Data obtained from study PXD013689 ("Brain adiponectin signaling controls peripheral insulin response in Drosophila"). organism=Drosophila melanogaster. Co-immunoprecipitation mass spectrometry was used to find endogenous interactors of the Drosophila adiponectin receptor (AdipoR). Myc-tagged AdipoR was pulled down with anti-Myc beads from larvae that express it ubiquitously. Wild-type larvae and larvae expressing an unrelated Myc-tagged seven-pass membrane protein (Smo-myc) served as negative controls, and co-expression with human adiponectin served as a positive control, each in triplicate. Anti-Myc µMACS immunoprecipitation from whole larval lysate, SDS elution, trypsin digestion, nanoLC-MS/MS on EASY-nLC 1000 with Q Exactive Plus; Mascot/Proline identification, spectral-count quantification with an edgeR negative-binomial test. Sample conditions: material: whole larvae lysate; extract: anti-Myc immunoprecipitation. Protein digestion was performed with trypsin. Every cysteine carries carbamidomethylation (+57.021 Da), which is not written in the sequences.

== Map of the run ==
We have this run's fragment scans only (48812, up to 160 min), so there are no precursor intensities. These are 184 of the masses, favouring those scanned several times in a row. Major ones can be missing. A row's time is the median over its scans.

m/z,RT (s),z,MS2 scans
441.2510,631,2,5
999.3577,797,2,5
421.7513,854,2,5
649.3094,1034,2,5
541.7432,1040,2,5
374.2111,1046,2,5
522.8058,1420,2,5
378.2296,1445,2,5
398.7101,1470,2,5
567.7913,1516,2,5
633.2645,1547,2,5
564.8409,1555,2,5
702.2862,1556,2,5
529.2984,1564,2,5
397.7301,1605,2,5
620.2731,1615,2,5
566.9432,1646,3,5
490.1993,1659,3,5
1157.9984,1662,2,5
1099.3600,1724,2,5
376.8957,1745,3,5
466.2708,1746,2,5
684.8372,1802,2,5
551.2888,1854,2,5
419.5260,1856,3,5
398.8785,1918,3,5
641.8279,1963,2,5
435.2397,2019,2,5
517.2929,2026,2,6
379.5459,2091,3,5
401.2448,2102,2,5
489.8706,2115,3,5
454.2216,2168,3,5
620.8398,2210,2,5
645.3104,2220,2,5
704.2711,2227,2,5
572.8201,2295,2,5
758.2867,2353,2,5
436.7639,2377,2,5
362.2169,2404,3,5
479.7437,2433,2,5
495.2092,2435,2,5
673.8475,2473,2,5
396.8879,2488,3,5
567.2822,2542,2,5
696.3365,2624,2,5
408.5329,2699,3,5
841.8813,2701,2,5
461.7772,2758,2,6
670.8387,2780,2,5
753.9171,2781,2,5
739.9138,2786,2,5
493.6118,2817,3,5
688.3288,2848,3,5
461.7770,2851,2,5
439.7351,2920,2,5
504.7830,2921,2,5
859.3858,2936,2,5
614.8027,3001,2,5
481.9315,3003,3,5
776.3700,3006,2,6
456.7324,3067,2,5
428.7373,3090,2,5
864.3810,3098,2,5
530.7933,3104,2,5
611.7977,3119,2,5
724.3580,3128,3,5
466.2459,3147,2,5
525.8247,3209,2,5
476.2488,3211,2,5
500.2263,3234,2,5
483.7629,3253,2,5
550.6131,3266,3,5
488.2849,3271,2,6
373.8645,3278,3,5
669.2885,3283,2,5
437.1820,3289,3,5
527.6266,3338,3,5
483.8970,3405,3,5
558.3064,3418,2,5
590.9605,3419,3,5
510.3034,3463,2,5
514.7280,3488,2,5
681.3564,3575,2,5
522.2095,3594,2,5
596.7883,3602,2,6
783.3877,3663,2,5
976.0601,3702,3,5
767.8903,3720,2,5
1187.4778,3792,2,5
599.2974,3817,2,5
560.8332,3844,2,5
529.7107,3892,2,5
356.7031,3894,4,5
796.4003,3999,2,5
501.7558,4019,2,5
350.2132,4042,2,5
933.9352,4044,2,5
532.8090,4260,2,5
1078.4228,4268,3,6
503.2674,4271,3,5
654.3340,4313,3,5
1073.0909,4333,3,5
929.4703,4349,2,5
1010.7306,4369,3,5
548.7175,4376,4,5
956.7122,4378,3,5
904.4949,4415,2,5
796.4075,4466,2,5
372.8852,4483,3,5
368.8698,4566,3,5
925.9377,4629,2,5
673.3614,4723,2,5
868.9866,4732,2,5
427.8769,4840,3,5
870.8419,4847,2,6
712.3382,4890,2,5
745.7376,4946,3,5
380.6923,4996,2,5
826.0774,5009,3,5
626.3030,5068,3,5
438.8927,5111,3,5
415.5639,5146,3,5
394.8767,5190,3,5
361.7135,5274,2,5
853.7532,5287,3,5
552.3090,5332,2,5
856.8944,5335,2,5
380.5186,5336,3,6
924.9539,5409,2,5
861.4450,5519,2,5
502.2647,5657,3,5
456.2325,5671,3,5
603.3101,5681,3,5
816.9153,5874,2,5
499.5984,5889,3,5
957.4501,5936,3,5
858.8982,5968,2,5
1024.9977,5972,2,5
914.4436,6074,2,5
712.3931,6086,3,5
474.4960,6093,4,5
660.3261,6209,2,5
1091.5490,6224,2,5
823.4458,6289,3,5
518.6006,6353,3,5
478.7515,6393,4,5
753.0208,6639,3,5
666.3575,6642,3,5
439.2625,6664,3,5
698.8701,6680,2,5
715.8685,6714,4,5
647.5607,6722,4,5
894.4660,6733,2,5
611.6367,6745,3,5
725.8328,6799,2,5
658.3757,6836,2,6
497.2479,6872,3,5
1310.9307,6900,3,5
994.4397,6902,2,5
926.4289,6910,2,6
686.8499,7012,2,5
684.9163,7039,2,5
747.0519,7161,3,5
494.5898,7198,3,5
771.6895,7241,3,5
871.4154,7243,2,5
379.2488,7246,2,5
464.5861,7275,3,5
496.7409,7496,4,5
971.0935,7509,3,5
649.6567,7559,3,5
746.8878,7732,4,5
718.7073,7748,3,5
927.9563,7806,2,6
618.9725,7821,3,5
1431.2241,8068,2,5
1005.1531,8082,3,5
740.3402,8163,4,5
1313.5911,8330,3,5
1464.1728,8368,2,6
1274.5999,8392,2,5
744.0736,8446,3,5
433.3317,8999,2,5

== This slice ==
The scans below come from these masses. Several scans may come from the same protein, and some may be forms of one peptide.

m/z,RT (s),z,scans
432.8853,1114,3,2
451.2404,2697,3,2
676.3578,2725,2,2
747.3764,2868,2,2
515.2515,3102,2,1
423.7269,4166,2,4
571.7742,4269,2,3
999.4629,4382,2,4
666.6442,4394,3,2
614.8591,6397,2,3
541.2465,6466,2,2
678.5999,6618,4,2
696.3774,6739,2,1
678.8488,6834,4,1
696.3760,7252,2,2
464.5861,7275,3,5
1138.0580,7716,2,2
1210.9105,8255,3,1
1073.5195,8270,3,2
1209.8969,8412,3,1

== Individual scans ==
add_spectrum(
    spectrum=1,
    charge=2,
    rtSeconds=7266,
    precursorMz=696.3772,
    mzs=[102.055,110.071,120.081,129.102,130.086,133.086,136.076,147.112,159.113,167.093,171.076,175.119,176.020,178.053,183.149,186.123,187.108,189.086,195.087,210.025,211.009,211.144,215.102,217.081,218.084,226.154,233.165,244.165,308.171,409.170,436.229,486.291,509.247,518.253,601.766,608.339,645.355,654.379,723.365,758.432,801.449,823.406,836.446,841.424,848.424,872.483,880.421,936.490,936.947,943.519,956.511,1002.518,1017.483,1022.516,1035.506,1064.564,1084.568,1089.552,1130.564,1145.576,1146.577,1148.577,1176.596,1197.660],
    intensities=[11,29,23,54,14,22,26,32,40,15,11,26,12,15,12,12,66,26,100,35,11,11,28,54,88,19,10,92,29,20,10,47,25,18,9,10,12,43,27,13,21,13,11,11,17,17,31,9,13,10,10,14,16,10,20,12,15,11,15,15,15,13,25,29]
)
Fragment annotation: 147.11 y1, 244.17 y2, 956.51 y8, 1084.57 y9, 1197.66 y10, 195.09 b2, 308.17 b3, 436.23 b4, 1035.51 b9, 518.25 b9 2+, 1148.58 b10, 129.10 y1-H2O, 130.09 y1-NH3, 226.15 y2-H2O, 1017.48 b9-H2O, 509.25 b9-H2O 2+, 1130.56 b10-H2O, 167.09 a2, 110.07 imm H, 120.08 imm F
Top candidate: GHLQLDFHSIPK
Confidence: 0.99

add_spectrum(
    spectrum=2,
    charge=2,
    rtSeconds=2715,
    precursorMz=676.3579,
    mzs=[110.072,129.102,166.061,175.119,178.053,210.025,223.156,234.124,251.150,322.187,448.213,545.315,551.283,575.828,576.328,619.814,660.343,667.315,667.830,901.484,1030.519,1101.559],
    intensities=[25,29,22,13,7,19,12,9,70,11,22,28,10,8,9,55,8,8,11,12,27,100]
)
Fragment annotation: 175.12 y1, 545.32 y4, 660.34 y5, 901.48 y7, 1030.52 y8, 1101.56 y9, 551.28 y9 2+, 619.81 y10 2+, 251.15 b2, 322.19 b3, 223.16 a2, 110.07 imm H
Top candidate: LHAEQLDKNQR
Confidence: 0.99

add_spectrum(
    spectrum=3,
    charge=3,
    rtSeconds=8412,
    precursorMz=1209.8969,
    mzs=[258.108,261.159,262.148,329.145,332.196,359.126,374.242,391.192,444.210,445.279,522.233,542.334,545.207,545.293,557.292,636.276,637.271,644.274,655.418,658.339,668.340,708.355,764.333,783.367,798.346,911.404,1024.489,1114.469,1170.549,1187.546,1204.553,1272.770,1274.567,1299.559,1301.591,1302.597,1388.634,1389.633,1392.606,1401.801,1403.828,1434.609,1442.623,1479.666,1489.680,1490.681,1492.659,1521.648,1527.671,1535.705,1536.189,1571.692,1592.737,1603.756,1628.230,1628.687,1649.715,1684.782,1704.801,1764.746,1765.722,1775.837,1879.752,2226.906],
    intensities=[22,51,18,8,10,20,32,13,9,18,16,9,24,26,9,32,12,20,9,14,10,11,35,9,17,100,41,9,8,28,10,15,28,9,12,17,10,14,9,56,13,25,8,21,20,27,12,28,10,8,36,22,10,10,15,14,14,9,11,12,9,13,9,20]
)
Fragment annotation: 262.15 y2, 391.19 y3, 522.23 y4, 636.28 y5, 764.33 y6, 911.40 y7, 1024.49 y8, 1187.55 y9, 1274.57 y10, 1434.61 y11, 1521.65 y12, 1649.72 y13, 1764.75 y14, 1879.75 y15, 2226.91 y18, 1442.62 y24 2+, 261.16 b2, 374.24 b3, 1272.77 b12, 1401.80 b13, 1302.60 b23 2+
Top candidate: FLILASVTADKIEPSYDDQSCSYIFQNMESR
Confidence: 0.90

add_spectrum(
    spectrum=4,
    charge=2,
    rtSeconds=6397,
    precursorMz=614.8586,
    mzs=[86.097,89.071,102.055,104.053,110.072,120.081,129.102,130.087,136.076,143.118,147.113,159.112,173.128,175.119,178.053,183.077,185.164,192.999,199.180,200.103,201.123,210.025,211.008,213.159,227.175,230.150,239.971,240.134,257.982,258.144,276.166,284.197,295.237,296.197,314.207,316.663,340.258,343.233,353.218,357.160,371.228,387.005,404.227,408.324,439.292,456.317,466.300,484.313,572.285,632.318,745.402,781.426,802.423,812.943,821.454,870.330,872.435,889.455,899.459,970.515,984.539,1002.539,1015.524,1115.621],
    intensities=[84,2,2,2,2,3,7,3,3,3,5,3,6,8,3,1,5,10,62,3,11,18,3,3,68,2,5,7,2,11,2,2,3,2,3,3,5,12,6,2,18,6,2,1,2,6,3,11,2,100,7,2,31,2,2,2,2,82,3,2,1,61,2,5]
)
Fragment annotation: 175.12 y1, 276.17 y2, 404.23 y3, 632.32 y5, 316.66 y5 2+, 745.40 y6, 802.42 y7, 889.46 y8, 1002.54 y9, 1115.62 y10, 227.18 b2, 340.26 b3, 484.31 b5, 872.44 y8-NH3, 466.30 b5-H2O, 199.18 a2, 456.32 a5, 173.13 internal-IS-CO, 201.12 internal-IS, 240.13 internal-ISG-H2O, 258.14 internal-ISG, 296.20 internal-LIS-H2O, 314.21 internal-LIS, 357.16 internal-PMQ, 371.23 internal-LISG, 86.10 imm L/I, 104.05 imm M
Top candidate: ILISGIPMQTR
Confidence: 0.99

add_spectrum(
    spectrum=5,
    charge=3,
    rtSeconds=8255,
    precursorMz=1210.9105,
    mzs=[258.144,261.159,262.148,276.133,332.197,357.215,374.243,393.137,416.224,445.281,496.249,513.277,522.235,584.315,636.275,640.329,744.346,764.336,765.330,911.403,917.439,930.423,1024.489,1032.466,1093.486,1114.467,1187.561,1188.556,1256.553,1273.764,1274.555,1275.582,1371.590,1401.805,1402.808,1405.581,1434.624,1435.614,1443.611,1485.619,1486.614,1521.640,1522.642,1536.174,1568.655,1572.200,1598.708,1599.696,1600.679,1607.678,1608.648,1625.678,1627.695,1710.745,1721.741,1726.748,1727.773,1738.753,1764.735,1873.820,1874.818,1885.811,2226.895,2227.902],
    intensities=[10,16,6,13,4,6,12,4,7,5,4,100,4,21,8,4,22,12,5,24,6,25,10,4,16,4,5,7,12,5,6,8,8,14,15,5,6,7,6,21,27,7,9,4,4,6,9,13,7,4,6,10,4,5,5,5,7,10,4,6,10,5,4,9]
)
Fragment annotation: 262.15 y2, 522.24 y4, 636.28 y5, 764.34 y6, 911.40 y7, 1024.49 y8, 1187.56 y9, 1434.62 y11, 1521.64 y12, 1764.74 y14, 2226.90 y18, 261.16 b2, 374.24 b3, 1401.81 b13, 1256.55 y10-H2O, 258.14 internal-ASV, 357.22 internal-DKI, 1188.56 y9 13C, 1402.81 b13 13C, 1522.64 y12 13C, 2227.90 y18 13C
Top candidate: FLILASVTADKIEPSYDDQSCSYIFQNMESR picked at isotope +3
Confidence: 0.85

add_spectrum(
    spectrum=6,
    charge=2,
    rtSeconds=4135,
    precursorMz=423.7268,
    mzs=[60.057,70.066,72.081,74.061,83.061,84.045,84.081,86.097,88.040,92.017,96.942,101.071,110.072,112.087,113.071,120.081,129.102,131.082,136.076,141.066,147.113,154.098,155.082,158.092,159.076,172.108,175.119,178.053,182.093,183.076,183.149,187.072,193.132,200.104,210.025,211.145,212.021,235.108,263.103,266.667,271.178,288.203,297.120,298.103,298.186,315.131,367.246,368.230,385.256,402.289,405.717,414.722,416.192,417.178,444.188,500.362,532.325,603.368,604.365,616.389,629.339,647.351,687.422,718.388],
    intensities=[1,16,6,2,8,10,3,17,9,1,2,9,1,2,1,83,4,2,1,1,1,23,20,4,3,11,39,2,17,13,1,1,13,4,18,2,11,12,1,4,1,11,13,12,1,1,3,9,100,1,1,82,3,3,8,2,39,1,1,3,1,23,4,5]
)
Fragment annotation: 175.12 y1, 288.20 y2, 385.26 y3, 532.33 y4, 266.67 y4 2+, 647.35 y5, 718.39 y6, 200.10 b2, 315.13 b3, 158.09 y1-NH3, 271.18 y2-NH3, 367.25 y3-H2O, 368.23 y3-NH3, 629.34 y5-H2O, 182.09 b2-H2O, 183.08 b2-NH3, 297.12 b3-H2O, 298.10 b3-NH3, 444.19 b4-H2O, 101.07 a1, 172.11 a2, 414.72 p-H2O 2+, 159.08 internal-AD-CO, 183.15 internal-PL-CO, 187.07 internal-AD, 211.15 internal-PL, 235.11 internal-DF-CO, 263.10 internal-DF, 70.07 imm P, 84.05 imm Q-NH3, 86.10 imm L/I, 88.04 imm D, 112.09 imm R-NH3, 120.08 imm F
Top candidate: QADFPLR
Confidence: 0.99

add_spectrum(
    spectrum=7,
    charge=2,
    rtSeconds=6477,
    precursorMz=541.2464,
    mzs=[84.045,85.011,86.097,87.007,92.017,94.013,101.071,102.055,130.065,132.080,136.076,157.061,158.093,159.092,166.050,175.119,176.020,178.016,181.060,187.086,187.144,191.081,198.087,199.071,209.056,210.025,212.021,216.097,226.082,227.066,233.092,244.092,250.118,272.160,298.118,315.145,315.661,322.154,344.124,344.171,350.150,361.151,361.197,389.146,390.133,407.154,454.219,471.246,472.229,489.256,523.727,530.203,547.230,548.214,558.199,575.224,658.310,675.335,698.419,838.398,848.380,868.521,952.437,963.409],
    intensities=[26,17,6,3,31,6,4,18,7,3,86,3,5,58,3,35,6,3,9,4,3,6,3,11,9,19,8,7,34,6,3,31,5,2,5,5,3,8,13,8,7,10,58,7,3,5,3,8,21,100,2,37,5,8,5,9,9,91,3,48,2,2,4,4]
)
Fragment annotation: 175.12 y1, 361.20 y2, 489.26 y3, 675.34 y4, 838.40 y5, 952.44 y6, 244.09 b2, 407.15 b3, 158.09 y1-NH3, 344.17 y2-NH3, 471.25 y3-H2O, 472.23 y3-NH3, 658.31 y4-NH3, 226.08 b2-H2O, 227.07 b2-NH3, 389.15 b3-H2O, 390.13 b3-NH3, 575.22 b4-H2O, 102.06 a1, 216.10 a2, 315.15 internal-WQ, 322.15 internal-YW-CO, 350.15 internal-YW, 84.05 imm E-H2O, 101.07 imm Q, 136.08 imm Y, 159.09 imm W
Top candidate: ENYWQWR
Confidence: 0.99

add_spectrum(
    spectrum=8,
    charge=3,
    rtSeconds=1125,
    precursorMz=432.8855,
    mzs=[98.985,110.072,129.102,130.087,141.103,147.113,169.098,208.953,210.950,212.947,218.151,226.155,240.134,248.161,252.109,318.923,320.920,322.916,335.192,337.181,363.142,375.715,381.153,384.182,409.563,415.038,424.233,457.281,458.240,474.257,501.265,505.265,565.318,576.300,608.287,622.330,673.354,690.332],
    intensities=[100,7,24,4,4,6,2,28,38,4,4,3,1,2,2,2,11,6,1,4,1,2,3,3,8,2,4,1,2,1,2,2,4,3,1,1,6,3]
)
Fragment annotation: 147.11 y1, 248.16 y2, 474.26 y4, 690.33 y6, 458.24 y8 2+, 252.11 b2, 381.15 b3, 129.10 y1-H2O, 130.09 y1-NH3, 363.14 b3-H2O, 110.07 imm H
Top candidate: HNEPKESPETK picked at isotope +1
Confidence: 0.80

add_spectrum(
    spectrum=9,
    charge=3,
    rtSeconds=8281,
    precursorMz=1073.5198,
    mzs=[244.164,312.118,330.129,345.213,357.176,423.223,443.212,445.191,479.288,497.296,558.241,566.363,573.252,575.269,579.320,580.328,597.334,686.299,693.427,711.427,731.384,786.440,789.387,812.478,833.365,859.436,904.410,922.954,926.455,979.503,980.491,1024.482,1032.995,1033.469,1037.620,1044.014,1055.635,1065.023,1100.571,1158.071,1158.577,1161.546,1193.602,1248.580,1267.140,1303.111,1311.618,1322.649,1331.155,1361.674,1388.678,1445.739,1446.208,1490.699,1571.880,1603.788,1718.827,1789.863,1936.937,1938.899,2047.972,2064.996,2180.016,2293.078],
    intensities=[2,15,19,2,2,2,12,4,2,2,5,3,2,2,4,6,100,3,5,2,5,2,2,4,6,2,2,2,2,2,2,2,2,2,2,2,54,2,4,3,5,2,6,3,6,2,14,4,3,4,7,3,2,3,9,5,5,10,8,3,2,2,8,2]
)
Fragment annotation: 597.33 y5, 859.44 y7, 1100.57 y9, 922.95 y15 2+, 979.50 y16 2+, 1044.01 y17 2+, 1158.07 y19 2+, 1193.60 y20 2+, 1267.14 y21 2+, 1331.16 y22 2+, 1388.68 y23 2+, 330.13 b3, 443.21 b4, 558.24 b5, 686.30 b6, 833.37 b7, 904.41 b8, 1718.83 b15, 1311.62 b22 2+, 579.32 y5-H2O, 1322.65 y22-NH3 2+, 312.12 b3-H2O, 1303.11 b22-NH3 2+, 357.18 internal-LDQ, 423.22 internal-DPPL, 445.19 internal-SELD, 1158.58 y19 2+ 13C
Top candidate: (+42.01)-ASELDQFADLELSKEDREQIFDPPLDR
Confidence: 0.99

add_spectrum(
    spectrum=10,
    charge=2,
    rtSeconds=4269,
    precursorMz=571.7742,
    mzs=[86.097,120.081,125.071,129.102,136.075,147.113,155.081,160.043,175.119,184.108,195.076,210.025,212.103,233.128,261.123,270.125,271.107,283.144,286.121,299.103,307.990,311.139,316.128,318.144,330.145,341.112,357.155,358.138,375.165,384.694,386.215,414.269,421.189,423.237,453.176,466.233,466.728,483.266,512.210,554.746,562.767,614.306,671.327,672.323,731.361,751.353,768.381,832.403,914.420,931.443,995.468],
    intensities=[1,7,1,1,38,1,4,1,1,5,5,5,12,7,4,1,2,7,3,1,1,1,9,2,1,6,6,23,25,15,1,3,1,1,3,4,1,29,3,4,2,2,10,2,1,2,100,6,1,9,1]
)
Fragment annotation: 175.12 y1, 386.22 y4, 483.27 y5, 614.31 y6, 671.33 y7, 768.38 y8, 384.69 y8 2+, 931.44 y9, 212.10 b2, 375.17 b3, 751.35 y8-NH3, 914.42 y9-NH3, 195.08 b2-NH3, 357.16 b3-H2O, 358.14 b3-NH3, 512.21 b5-NH3, 184.11 a2, 562.77 p-H2O 2+, 155.08 internal-PG, 233.13 internal-PY-CO, 261.12 internal-PY, 286.12 internal-PGM, 318.14 internal-YPG, 136.08 imm Y
Top candidate: NPYPGMPGPGR
Confidence: 0.99

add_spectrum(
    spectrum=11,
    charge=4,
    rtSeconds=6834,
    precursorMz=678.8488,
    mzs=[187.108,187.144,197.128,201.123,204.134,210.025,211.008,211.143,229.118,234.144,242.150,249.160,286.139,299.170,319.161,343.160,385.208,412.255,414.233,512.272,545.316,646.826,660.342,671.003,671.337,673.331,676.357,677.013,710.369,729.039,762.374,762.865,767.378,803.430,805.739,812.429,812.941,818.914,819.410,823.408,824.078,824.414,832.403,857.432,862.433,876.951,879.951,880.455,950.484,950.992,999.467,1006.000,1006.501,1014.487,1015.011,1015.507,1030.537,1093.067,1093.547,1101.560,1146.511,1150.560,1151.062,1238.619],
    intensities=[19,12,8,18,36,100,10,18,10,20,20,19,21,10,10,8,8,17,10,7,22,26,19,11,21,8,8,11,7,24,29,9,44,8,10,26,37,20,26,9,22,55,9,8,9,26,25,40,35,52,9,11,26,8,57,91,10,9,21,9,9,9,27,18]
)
Fragment annotation: 545.32 y4, 660.34 y5, 1030.54 y8, 1101.56 y9, 1238.62 y10, 676.36 y11 2+, 876.95 y15 2+, 950.48 y16 2+, 1015.01 y17 2+, 677.01 y17 3+, 1093.07 y19 2+, 729.04 y19 3+, 1150.56 y20 2+, 767.38 y20 3+, 824.08 y22 3+, 242.15 b3, 299.17 b4, 412.26 b5, 812.43 b9, 803.43 y14-H2O 2+, 1006.00 y17-H2O 2+, 1006.50 y17-NH3 2+, 286.14 internal-GLN(+0.98), 343.16 internal-GLN(+0.98)G, 385.21 internal-VGLN(+0.98), 824.41 y22 3+ 13C, 950.99 y16 2+ 13C, 1015.51 y17 2+ 13C, 1151.06 y20 2+ 13C
Top candidate: AAVGLN(+0.98)GVEFEGSKLHAEQLDKNQR picked at isotope +1
Confidence: 0.85
Not ruled out: AAVGLNGVEFEGSKLHAEQLDKNQR picked at isotope +2 - 0.05

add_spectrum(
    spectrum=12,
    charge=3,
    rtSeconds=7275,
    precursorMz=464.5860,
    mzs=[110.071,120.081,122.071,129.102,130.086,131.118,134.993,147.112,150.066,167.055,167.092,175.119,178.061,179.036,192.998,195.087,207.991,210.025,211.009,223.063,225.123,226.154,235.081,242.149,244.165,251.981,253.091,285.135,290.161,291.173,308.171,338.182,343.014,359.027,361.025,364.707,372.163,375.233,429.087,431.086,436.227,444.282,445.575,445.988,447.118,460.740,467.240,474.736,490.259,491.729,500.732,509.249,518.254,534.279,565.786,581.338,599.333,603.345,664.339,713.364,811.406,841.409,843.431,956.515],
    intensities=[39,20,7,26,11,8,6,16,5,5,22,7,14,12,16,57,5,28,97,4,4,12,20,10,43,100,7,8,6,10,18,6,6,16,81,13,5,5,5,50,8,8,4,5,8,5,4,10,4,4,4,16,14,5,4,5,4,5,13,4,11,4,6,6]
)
Same neutral mass as scan 1, in a different charge state and at about the same time. Shared peaks include scan 1's b2, b3, b4, b9 2+, y1, y2 and y8.
Fragment annotation: 147.11 y1, 244.17 y2, 444.28 y4, 581.34 y5, 291.17 y5 2+, 364.71 y6 2+, 843.43 y7, 956.52 y8, 599.33 y10 2+, 445.58 y11 3+, 195.09 b2, 308.17 b3, 436.23 b4, 664.34 b6, 811.41 b7, 474.74 b8 2+, 518.25 b9 2+, 129.10 y1-H2O, 130.09 y1-NH3, 226.15 y2-H2O, 534.28 y9-NH3 2+, 290.16 b3-H2O, 509.25 b9-H2O 2+, 565.79 b10-H2O 2+, 167.09 a2, 338.18 internal-HSI, 372.16 internal-FHS, 110.07 imm H, 120.08 imm F
Top candidate: GHLQLDFHSIPK
Confidence: 0.99

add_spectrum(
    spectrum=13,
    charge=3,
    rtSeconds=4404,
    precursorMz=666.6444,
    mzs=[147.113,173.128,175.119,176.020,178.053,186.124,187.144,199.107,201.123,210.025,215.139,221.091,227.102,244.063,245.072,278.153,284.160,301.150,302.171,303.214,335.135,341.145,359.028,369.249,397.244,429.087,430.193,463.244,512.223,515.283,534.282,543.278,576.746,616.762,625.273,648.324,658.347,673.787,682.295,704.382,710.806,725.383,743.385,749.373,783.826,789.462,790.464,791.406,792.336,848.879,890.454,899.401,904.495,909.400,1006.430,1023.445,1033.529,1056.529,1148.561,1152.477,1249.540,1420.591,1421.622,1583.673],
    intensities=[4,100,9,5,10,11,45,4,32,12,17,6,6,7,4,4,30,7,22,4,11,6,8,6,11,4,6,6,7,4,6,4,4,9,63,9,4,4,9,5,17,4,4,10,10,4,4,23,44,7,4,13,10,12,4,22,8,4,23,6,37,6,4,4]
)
Fragment annotation: 175.12 y1, 303.21 y2, 463.24 y3, 534.28 y4, 648.32 y5, 909.40 y7, 1023.45 y8, 512.22 y8 2+, 1152.48 y9, 576.75 y9 2+, 625.27 y10 2+, 682.30 y11 2+, 1420.59 y12, 710.81 y12 2+, 1583.67 y13, 792.34 y13 2+, 848.88 y14 2+, 899.40 y15 2+, 201.12 b2, 302.17 b3, 1249.54 b11, 616.76 y10-NH3 2+, 673.79 y11-NH3 2+, 783.83 y13-NH3 2+, 284.16 b3-H2O, 397.24 b4-H2O, 173.13 a2, 187.14 internal-IT-CO, 199.11 internal-PE-CO, 215.14 internal-IT, 221.09 internal-YG, 227.10 internal-PE, 335.14 internal-YGN, 341.15 internal-NPE
Top candidate: SITIYGNPENCTNACKR
Confidence: 0.99

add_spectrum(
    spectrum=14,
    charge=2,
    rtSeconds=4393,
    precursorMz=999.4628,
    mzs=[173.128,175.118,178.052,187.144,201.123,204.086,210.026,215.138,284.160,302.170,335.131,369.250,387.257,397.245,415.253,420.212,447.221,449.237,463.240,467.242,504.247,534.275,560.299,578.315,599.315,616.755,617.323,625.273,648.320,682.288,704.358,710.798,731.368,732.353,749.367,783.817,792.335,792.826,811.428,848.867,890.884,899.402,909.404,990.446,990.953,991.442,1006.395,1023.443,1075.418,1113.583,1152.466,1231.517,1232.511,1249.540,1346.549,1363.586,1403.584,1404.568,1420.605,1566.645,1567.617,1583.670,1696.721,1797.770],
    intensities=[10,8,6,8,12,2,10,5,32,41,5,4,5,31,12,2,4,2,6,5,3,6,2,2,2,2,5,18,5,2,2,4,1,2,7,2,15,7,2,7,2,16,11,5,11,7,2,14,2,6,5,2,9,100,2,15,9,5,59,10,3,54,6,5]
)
Same neutral mass as scan 13, in a different charge state and at about the same time. The peaks in common include scan 13's y10 2+, y11 2+, y12, y12 2+, y13, y13 2+, y14 2+ and y15 2+.
Fragment annotation: 175.12 y1, 463.24 y3, 534.28 y4, 648.32 y5, 749.37 y6, 909.40 y7, 1023.44 y8, 1152.47 y9, 625.27 y10 2+, 1363.59 y11, 682.29 y11 2+, 1420.61 y12, 710.80 y12 2+, 1583.67 y13, 792.34 y13 2+, 1696.72 y14, 848.87 y14 2+, 1797.77 y15, 899.40 y15 2+, 201.12 b2, 302.17 b3, 415.25 b4, 578.32 b5, 1249.54 b11, 1006.40 y8-NH3, 616.76 y10-NH3 2+, 1346.55 y11-NH3, 1403.58 y12-NH3, 1566.65 y13-NH3, 783.82 y13-NH3 2+, 890.88 y15-NH3 2+, 284.16 b3-H2O, 397.25 b4-H2O, 560.30 b5-H2O, 617.32 b6-H2O, 731.37 b7-H2O, 732.35 b7-NH3, 1231.52 b11-H2O, 1232.51 b11-NH3, 173.13 a2, 387.26 a4, 990.45 p-H2O 2+, 990.95 p-NH3 2+, 187.14 internal-IT-CO, 215.14 internal-IT, 335.13 internal-YGN
Top candidate: SITIYGNPENCTNACKR
Confidence: 0.99

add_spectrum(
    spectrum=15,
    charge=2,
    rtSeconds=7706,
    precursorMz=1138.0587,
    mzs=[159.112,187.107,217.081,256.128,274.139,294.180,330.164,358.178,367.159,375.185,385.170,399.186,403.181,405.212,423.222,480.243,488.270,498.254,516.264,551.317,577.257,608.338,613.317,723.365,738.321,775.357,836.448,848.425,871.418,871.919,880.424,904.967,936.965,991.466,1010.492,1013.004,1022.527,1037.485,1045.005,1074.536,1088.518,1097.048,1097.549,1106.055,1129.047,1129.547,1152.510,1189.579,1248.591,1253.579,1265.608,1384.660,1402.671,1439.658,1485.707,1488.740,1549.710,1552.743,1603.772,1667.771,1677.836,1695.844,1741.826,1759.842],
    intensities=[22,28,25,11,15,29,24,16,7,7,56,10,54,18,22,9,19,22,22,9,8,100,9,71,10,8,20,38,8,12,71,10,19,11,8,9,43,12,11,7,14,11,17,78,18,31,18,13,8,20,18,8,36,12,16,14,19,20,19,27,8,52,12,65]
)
Fragment annotation: none made
Top candidate: no peptide assigned

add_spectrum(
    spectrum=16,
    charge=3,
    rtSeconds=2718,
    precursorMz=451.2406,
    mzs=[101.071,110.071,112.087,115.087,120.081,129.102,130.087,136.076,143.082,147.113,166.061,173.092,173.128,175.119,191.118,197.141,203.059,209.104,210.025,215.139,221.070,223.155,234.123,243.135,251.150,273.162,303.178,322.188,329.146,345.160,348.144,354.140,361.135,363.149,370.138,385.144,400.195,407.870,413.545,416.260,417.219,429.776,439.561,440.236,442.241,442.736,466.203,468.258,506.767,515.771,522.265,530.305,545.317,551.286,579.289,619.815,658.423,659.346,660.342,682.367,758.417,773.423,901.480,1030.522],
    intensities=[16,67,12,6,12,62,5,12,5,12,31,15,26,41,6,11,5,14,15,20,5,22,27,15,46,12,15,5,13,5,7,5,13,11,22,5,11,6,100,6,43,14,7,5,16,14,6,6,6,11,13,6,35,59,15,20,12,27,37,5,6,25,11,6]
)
Same neutral mass as scan 2, in a different charge state and at about the same time. Recurring here: that scan's b3, y1, y4, y5, y7, y8, y9 2+ and y10 2+.
Fragment annotation: 175.12 y1, 303.18 y2, 417.22 y3, 545.32 y4, 273.16 y4 2+, 660.34 y5, 773.42 y6, 901.48 y7, 1030.52 y8, 515.77 y8 2+, 551.29 y9 2+, 619.82 y10 2+, 413.55 y10 3+, 251.15 b2, 322.19 b3, 579.29 b5, 468.26 b8 2+, 400.20 y3-NH3, 442.24 y7-H2O 2+, 442.74 y7-NH3 2+, 506.77 y8-H2O 2+, 223.16 a2, 209.10 internal-HA, 329.15 internal-AEQ, 466.20 internal-HAEQ, 101.07 imm Q, 110.07 imm H, 112.09 imm R-NH3
Top candidate: LHAEQLDKNQR
Confidence: 0.99

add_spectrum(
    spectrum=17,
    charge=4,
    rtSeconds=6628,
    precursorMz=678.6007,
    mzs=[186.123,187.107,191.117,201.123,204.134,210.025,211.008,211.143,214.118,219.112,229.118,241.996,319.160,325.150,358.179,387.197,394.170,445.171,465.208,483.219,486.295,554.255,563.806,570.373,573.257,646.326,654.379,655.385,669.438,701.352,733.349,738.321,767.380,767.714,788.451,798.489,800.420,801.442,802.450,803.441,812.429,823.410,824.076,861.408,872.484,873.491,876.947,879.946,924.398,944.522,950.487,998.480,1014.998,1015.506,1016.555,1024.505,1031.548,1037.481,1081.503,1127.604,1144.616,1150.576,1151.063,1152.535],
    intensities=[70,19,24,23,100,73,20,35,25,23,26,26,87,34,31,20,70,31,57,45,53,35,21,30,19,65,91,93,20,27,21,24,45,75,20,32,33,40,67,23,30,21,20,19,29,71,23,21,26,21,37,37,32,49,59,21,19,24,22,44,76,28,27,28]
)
Fragment annotation: 876.95 y15 2+, 950.49 y16 2+, 1015.00 y17 2+, 1150.58 y20 2+, 767.38 y20 3+, 824.08 y22 3+, 812.43 b9, 803.44 y14-H2O 2+, 767.71 y20 3+ 13C, 1015.51 y17 2+ 13C
Top candidate: AAVGLN(+0.98)GVEFEGSKLHAEQLDKNQR
Confidence: 0.45

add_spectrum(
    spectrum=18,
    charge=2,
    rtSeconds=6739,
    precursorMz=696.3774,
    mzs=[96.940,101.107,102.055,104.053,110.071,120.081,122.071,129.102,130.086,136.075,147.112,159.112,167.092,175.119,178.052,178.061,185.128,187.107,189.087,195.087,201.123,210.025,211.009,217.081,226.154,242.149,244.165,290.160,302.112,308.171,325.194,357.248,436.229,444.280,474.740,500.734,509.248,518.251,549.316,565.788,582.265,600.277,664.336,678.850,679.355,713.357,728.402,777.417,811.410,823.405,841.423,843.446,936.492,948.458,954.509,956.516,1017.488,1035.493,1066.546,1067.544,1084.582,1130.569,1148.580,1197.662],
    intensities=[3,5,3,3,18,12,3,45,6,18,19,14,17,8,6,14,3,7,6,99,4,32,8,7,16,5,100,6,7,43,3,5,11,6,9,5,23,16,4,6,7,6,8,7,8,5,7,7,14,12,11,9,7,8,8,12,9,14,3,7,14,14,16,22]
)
The same precursor as scan 1, but 9 min earlier. Shared peaks include scan 1's b9, b9 2+, b10, y1, y2, y8, y9 and y10.
Fragment annotation: 147.11 y1, 244.17 y2, 357.25 y3, 444.28 y4, 728.40 y6, 843.45 y7, 956.52 y8, 1084.58 y9, 1197.66 y10, 195.09 b2, 308.17 b3, 436.23 b4, 549.32 b5, 664.34 b6, 811.41 b7, 948.46 b8, 474.74 b8 2+, 1035.49 b9, 518.25 b9 2+, 1148.58 b10, 129.10 y1-H2O, 130.09 y1-NH3, 226.15 y2-H2O, 1067.54 y9-NH3, 290.16 b3-H2O, 1017.49 b9-H2O, 509.25 b9-H2O 2+, 1130.57 b10-H2O, 565.79 b10-H2O 2+, 167.09 a2, 201.12 internal-SI, 242.15 internal-LQ, 101.11 imm K, 110.07 imm H, 120.08 imm F
Top candidate: GHLQLDFHSIPK
Confidence: 0.99

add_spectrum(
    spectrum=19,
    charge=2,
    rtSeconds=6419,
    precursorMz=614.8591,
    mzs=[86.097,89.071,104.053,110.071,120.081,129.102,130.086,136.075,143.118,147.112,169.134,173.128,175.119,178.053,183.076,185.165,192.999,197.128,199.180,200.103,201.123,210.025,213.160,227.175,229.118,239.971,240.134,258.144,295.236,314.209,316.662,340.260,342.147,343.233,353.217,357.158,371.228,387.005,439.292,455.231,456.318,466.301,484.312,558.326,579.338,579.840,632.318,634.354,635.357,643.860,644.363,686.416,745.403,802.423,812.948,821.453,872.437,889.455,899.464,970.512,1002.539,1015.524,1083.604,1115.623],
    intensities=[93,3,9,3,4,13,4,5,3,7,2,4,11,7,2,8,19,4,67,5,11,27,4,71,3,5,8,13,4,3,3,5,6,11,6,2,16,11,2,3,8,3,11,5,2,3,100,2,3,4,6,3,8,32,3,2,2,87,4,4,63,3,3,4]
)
The same precursor as scan 4 and at about the same time. Shared peaks include that scan's y1, y5, y5 2+, y6, y7, y8, y9 and y10.
Fragment annotation: 175.12 y1, 632.32 y5, 316.66 y5 2+, 745.40 y6, 802.42 y7, 889.46 y8, 1002.54 y9, 1115.62 y10, 227.18 b2, 340.26 b3, 484.31 b5, 872.44 y8-NH3, 466.30 b5-H2O, 199.18 a2, 456.32 a5, 173.13 internal-IS-CO, 201.12 internal-IS, 240.13 internal-ISG-H2O, 258.14 internal-ISG, 314.21 internal-LIS, 357.16 internal-PMQ, 371.23 internal-LISG, 86.10 imm L/I, 104.05 imm M
Top candidate: ILISGIPMQTR
Confidence: 0.99

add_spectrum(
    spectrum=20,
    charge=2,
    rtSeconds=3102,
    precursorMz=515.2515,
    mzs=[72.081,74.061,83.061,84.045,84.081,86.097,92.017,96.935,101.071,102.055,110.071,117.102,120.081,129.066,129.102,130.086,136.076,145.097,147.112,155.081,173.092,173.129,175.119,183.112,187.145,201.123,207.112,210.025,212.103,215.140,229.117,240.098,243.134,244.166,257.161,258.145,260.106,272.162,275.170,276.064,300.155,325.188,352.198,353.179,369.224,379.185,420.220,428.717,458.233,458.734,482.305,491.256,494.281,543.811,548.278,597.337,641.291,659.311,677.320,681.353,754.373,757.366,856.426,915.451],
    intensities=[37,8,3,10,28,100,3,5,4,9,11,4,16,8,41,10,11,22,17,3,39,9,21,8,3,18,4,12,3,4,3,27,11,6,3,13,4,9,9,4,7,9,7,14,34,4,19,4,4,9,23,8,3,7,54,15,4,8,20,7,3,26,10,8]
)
Fragment annotation: 175.12 y1, 420.22 y4, 491.26 y5, 548.28 y6, 677.32 y7, 240.10 b2, 353.18 b3, 659.31 y7-H2O, 84.05 a1, 212.10 a2, 325.19 a3, 300.16 internal-LEG, 74.06 imm T, 86.10 imm L/I, 101.07 imm Q, 102.06 imm E
Top candidate: (-17.03)-QQLEGAGTSR
Confidence: 0.99
Further peaks fit a co-eluting peptide: TAVCDIPPR/2 at m/z 514.76, with 173.09 b2, 272.16 b3, 369.22 y3, 482.31 y4, 597.34 y5, 757.37 y6

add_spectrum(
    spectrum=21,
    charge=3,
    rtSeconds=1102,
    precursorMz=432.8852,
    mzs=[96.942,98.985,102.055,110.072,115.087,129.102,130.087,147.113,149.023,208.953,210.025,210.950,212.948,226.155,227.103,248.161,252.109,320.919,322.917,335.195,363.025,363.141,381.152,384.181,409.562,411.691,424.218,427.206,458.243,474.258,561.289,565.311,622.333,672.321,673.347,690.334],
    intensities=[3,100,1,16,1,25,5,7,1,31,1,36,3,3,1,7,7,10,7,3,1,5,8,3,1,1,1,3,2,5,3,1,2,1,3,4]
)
Fragment annotation: 147.11 y1, 248.16 y2, 474.26 y4, 561.29 y5, 690.33 y6, 458.24 y8 2+, 252.11 b2, 381.15 b3, 411.69 b7 2+, 129.10 y1-H2O, 130.09 y1-NH3, 672.32 y6-H2O, 363.14 b3-H2O, 102.06 imm E, 110.07 imm H
Top candidate: HNEPKESPETK picked at isotope +1
Confidence: 0.90

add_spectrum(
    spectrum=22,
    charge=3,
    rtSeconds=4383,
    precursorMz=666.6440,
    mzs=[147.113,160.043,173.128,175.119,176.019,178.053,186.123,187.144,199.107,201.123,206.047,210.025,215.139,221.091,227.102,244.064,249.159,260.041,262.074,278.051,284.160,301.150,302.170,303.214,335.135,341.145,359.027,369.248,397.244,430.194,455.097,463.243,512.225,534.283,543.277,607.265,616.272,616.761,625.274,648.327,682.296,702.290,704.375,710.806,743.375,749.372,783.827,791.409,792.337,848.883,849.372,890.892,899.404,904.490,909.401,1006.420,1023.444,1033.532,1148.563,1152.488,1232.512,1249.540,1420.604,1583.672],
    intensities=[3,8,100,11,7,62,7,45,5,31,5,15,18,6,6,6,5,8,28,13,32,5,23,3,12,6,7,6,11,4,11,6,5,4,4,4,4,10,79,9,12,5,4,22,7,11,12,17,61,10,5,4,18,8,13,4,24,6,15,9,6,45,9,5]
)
The same neutral mass as scan 14, in a different charge state and at about the same time. Recurring here: that scan's y10 2+, y11 2+, y12, y12 2+, y13, y13 2+, y14 2+ and y15 2+.
Fragment annotation: 175.12 y1, 303.21 y2, 463.24 y3, 534.28 y4, 648.33 y5, 909.40 y7, 1023.44 y8, 512.23 y8 2+, 1152.49 y9, 625.27 y10 2+, 682.30 y11 2+, 1420.60 y12, 710.81 y12 2+, 1583.67 y13, 792.34 y13 2+, 848.88 y14 2+, 899.40 y15 2+, 201.12 b2, 302.17 b3, 1249.54 b11, 1006.42 y8-NH3, 616.27 y10-H2O 2+, 616.76 y10-NH3 2+, 702.29 y12-NH3 2+, 783.83 y13-NH3 2+, 890.89 y15-NH3 2+, 284.16 b3-H2O, 397.24 b4-H2O, 173.13 a2, 187.14 internal-IT-CO, 199.11 internal-PE-CO, 215.14 internal-IT, 221.09 internal-YG, 227.10 internal-PE, 335.14 internal-YGN, 341.15 internal-NPE
Top candidate: SITIYGNPENCTNACKR
Confidence: 0.99

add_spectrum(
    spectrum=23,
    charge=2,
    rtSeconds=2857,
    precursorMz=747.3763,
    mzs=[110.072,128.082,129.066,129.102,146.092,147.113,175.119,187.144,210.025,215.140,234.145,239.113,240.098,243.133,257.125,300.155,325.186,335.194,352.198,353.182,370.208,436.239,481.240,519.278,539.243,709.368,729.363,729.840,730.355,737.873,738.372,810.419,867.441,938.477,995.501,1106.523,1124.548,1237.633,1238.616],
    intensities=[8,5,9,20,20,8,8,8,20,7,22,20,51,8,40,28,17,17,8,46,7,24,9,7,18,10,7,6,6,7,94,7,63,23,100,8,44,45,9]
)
Fragment annotation: 147.11 y1, 234.15 y2, 335.19 y3, 436.24 y4, 709.37 y7, 810.42 y8, 867.44 y9, 938.48 y10, 995.50 y11, 1124.55 y12, 1237.63 y13, 257.13 b2, 370.21 b3, 129.10 y1-H2O, 1106.52 y12-H2O, 239.11 b2-H2O, 240.10 b2-NH3, 352.20 b3-H2O, 353.18 b3-NH3, 481.24 b4-H2O, 539.24 b5-NH3, 738.37 p-H2O 2+, 129.07 internal-GA, 215.14 internal-LE-CO, 243.13 internal-LE, 300.16 internal-LEG
Top candidate: QQLEGAGTSSVTTSK
Confidence: 0.99

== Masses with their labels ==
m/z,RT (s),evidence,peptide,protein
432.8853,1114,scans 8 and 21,HNEPKESPETK picked at isotope +1,IP17567p (A1A748)
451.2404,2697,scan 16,LHAEQLDKNQR,Imp
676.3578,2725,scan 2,LHAEQLDKNQR,Imp
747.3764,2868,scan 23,QQLEGAGTSSVTTSK,Imp
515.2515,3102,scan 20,(-17.03)-QQLEGAGTSR,a variant or close relative of Imp
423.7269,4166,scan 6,QADFPLR,Imp
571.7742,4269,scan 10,NPYPGMPGPGR,Imp
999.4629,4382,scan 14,SITIYGNPENCTNACKR,Imp
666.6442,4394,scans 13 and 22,SITIYGNPENCTNACKR,Imp
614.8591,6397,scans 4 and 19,ILISGIPMQTR,Imp
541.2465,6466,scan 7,ENYWQWR,IP17567p (A1A748)
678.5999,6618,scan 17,AAVGLN(+0.98)GVEFEGSKLHAEQLDKNQR (only a guess),"Imp, if the peptide is right"
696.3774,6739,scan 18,GHLQLDFHSIPK,IP17567p (A1A748)
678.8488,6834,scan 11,AAVGLN(+0.98)GVEFEGSKLHAEQLDKNQR picked at isotope +1,Imp
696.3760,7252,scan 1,GHLQLDFHSIPK,IP17567p (A1A748)
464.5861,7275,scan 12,GHLQLDFHSIPK,IP17567p (A1A748)
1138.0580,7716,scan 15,unknown,-
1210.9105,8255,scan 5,FLILASVTADKIEPSYDDQSCSYIFQNMESR picked at isotope +3,IP17567p (A1A748)
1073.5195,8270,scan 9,(+42.01)-ASELDQFADLELSKEDREQIFDPPLDR,Imp
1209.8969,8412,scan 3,FLILASVTADKIEPSYDDQSCSYIFQNMESR,IP17567p (A1A748)

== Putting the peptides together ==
- Scans 1, 3, 5, 7, 12, 18 and 21: 4 peptides of IP17567p (A1A748). These scans cover residues 5-16, 21-27 and 42-83 of its 88 residues. Scan 8 may belong here too.
- Scans 2, 4, 6, 9, 10, 11, 13, 14, 16, 19, 20, 22 and 23: 9 peptides of IGF-II mRNA-binding protein, isoform L (Imp, M9NF14) or of its close relatives. Scan 17 may belong here too.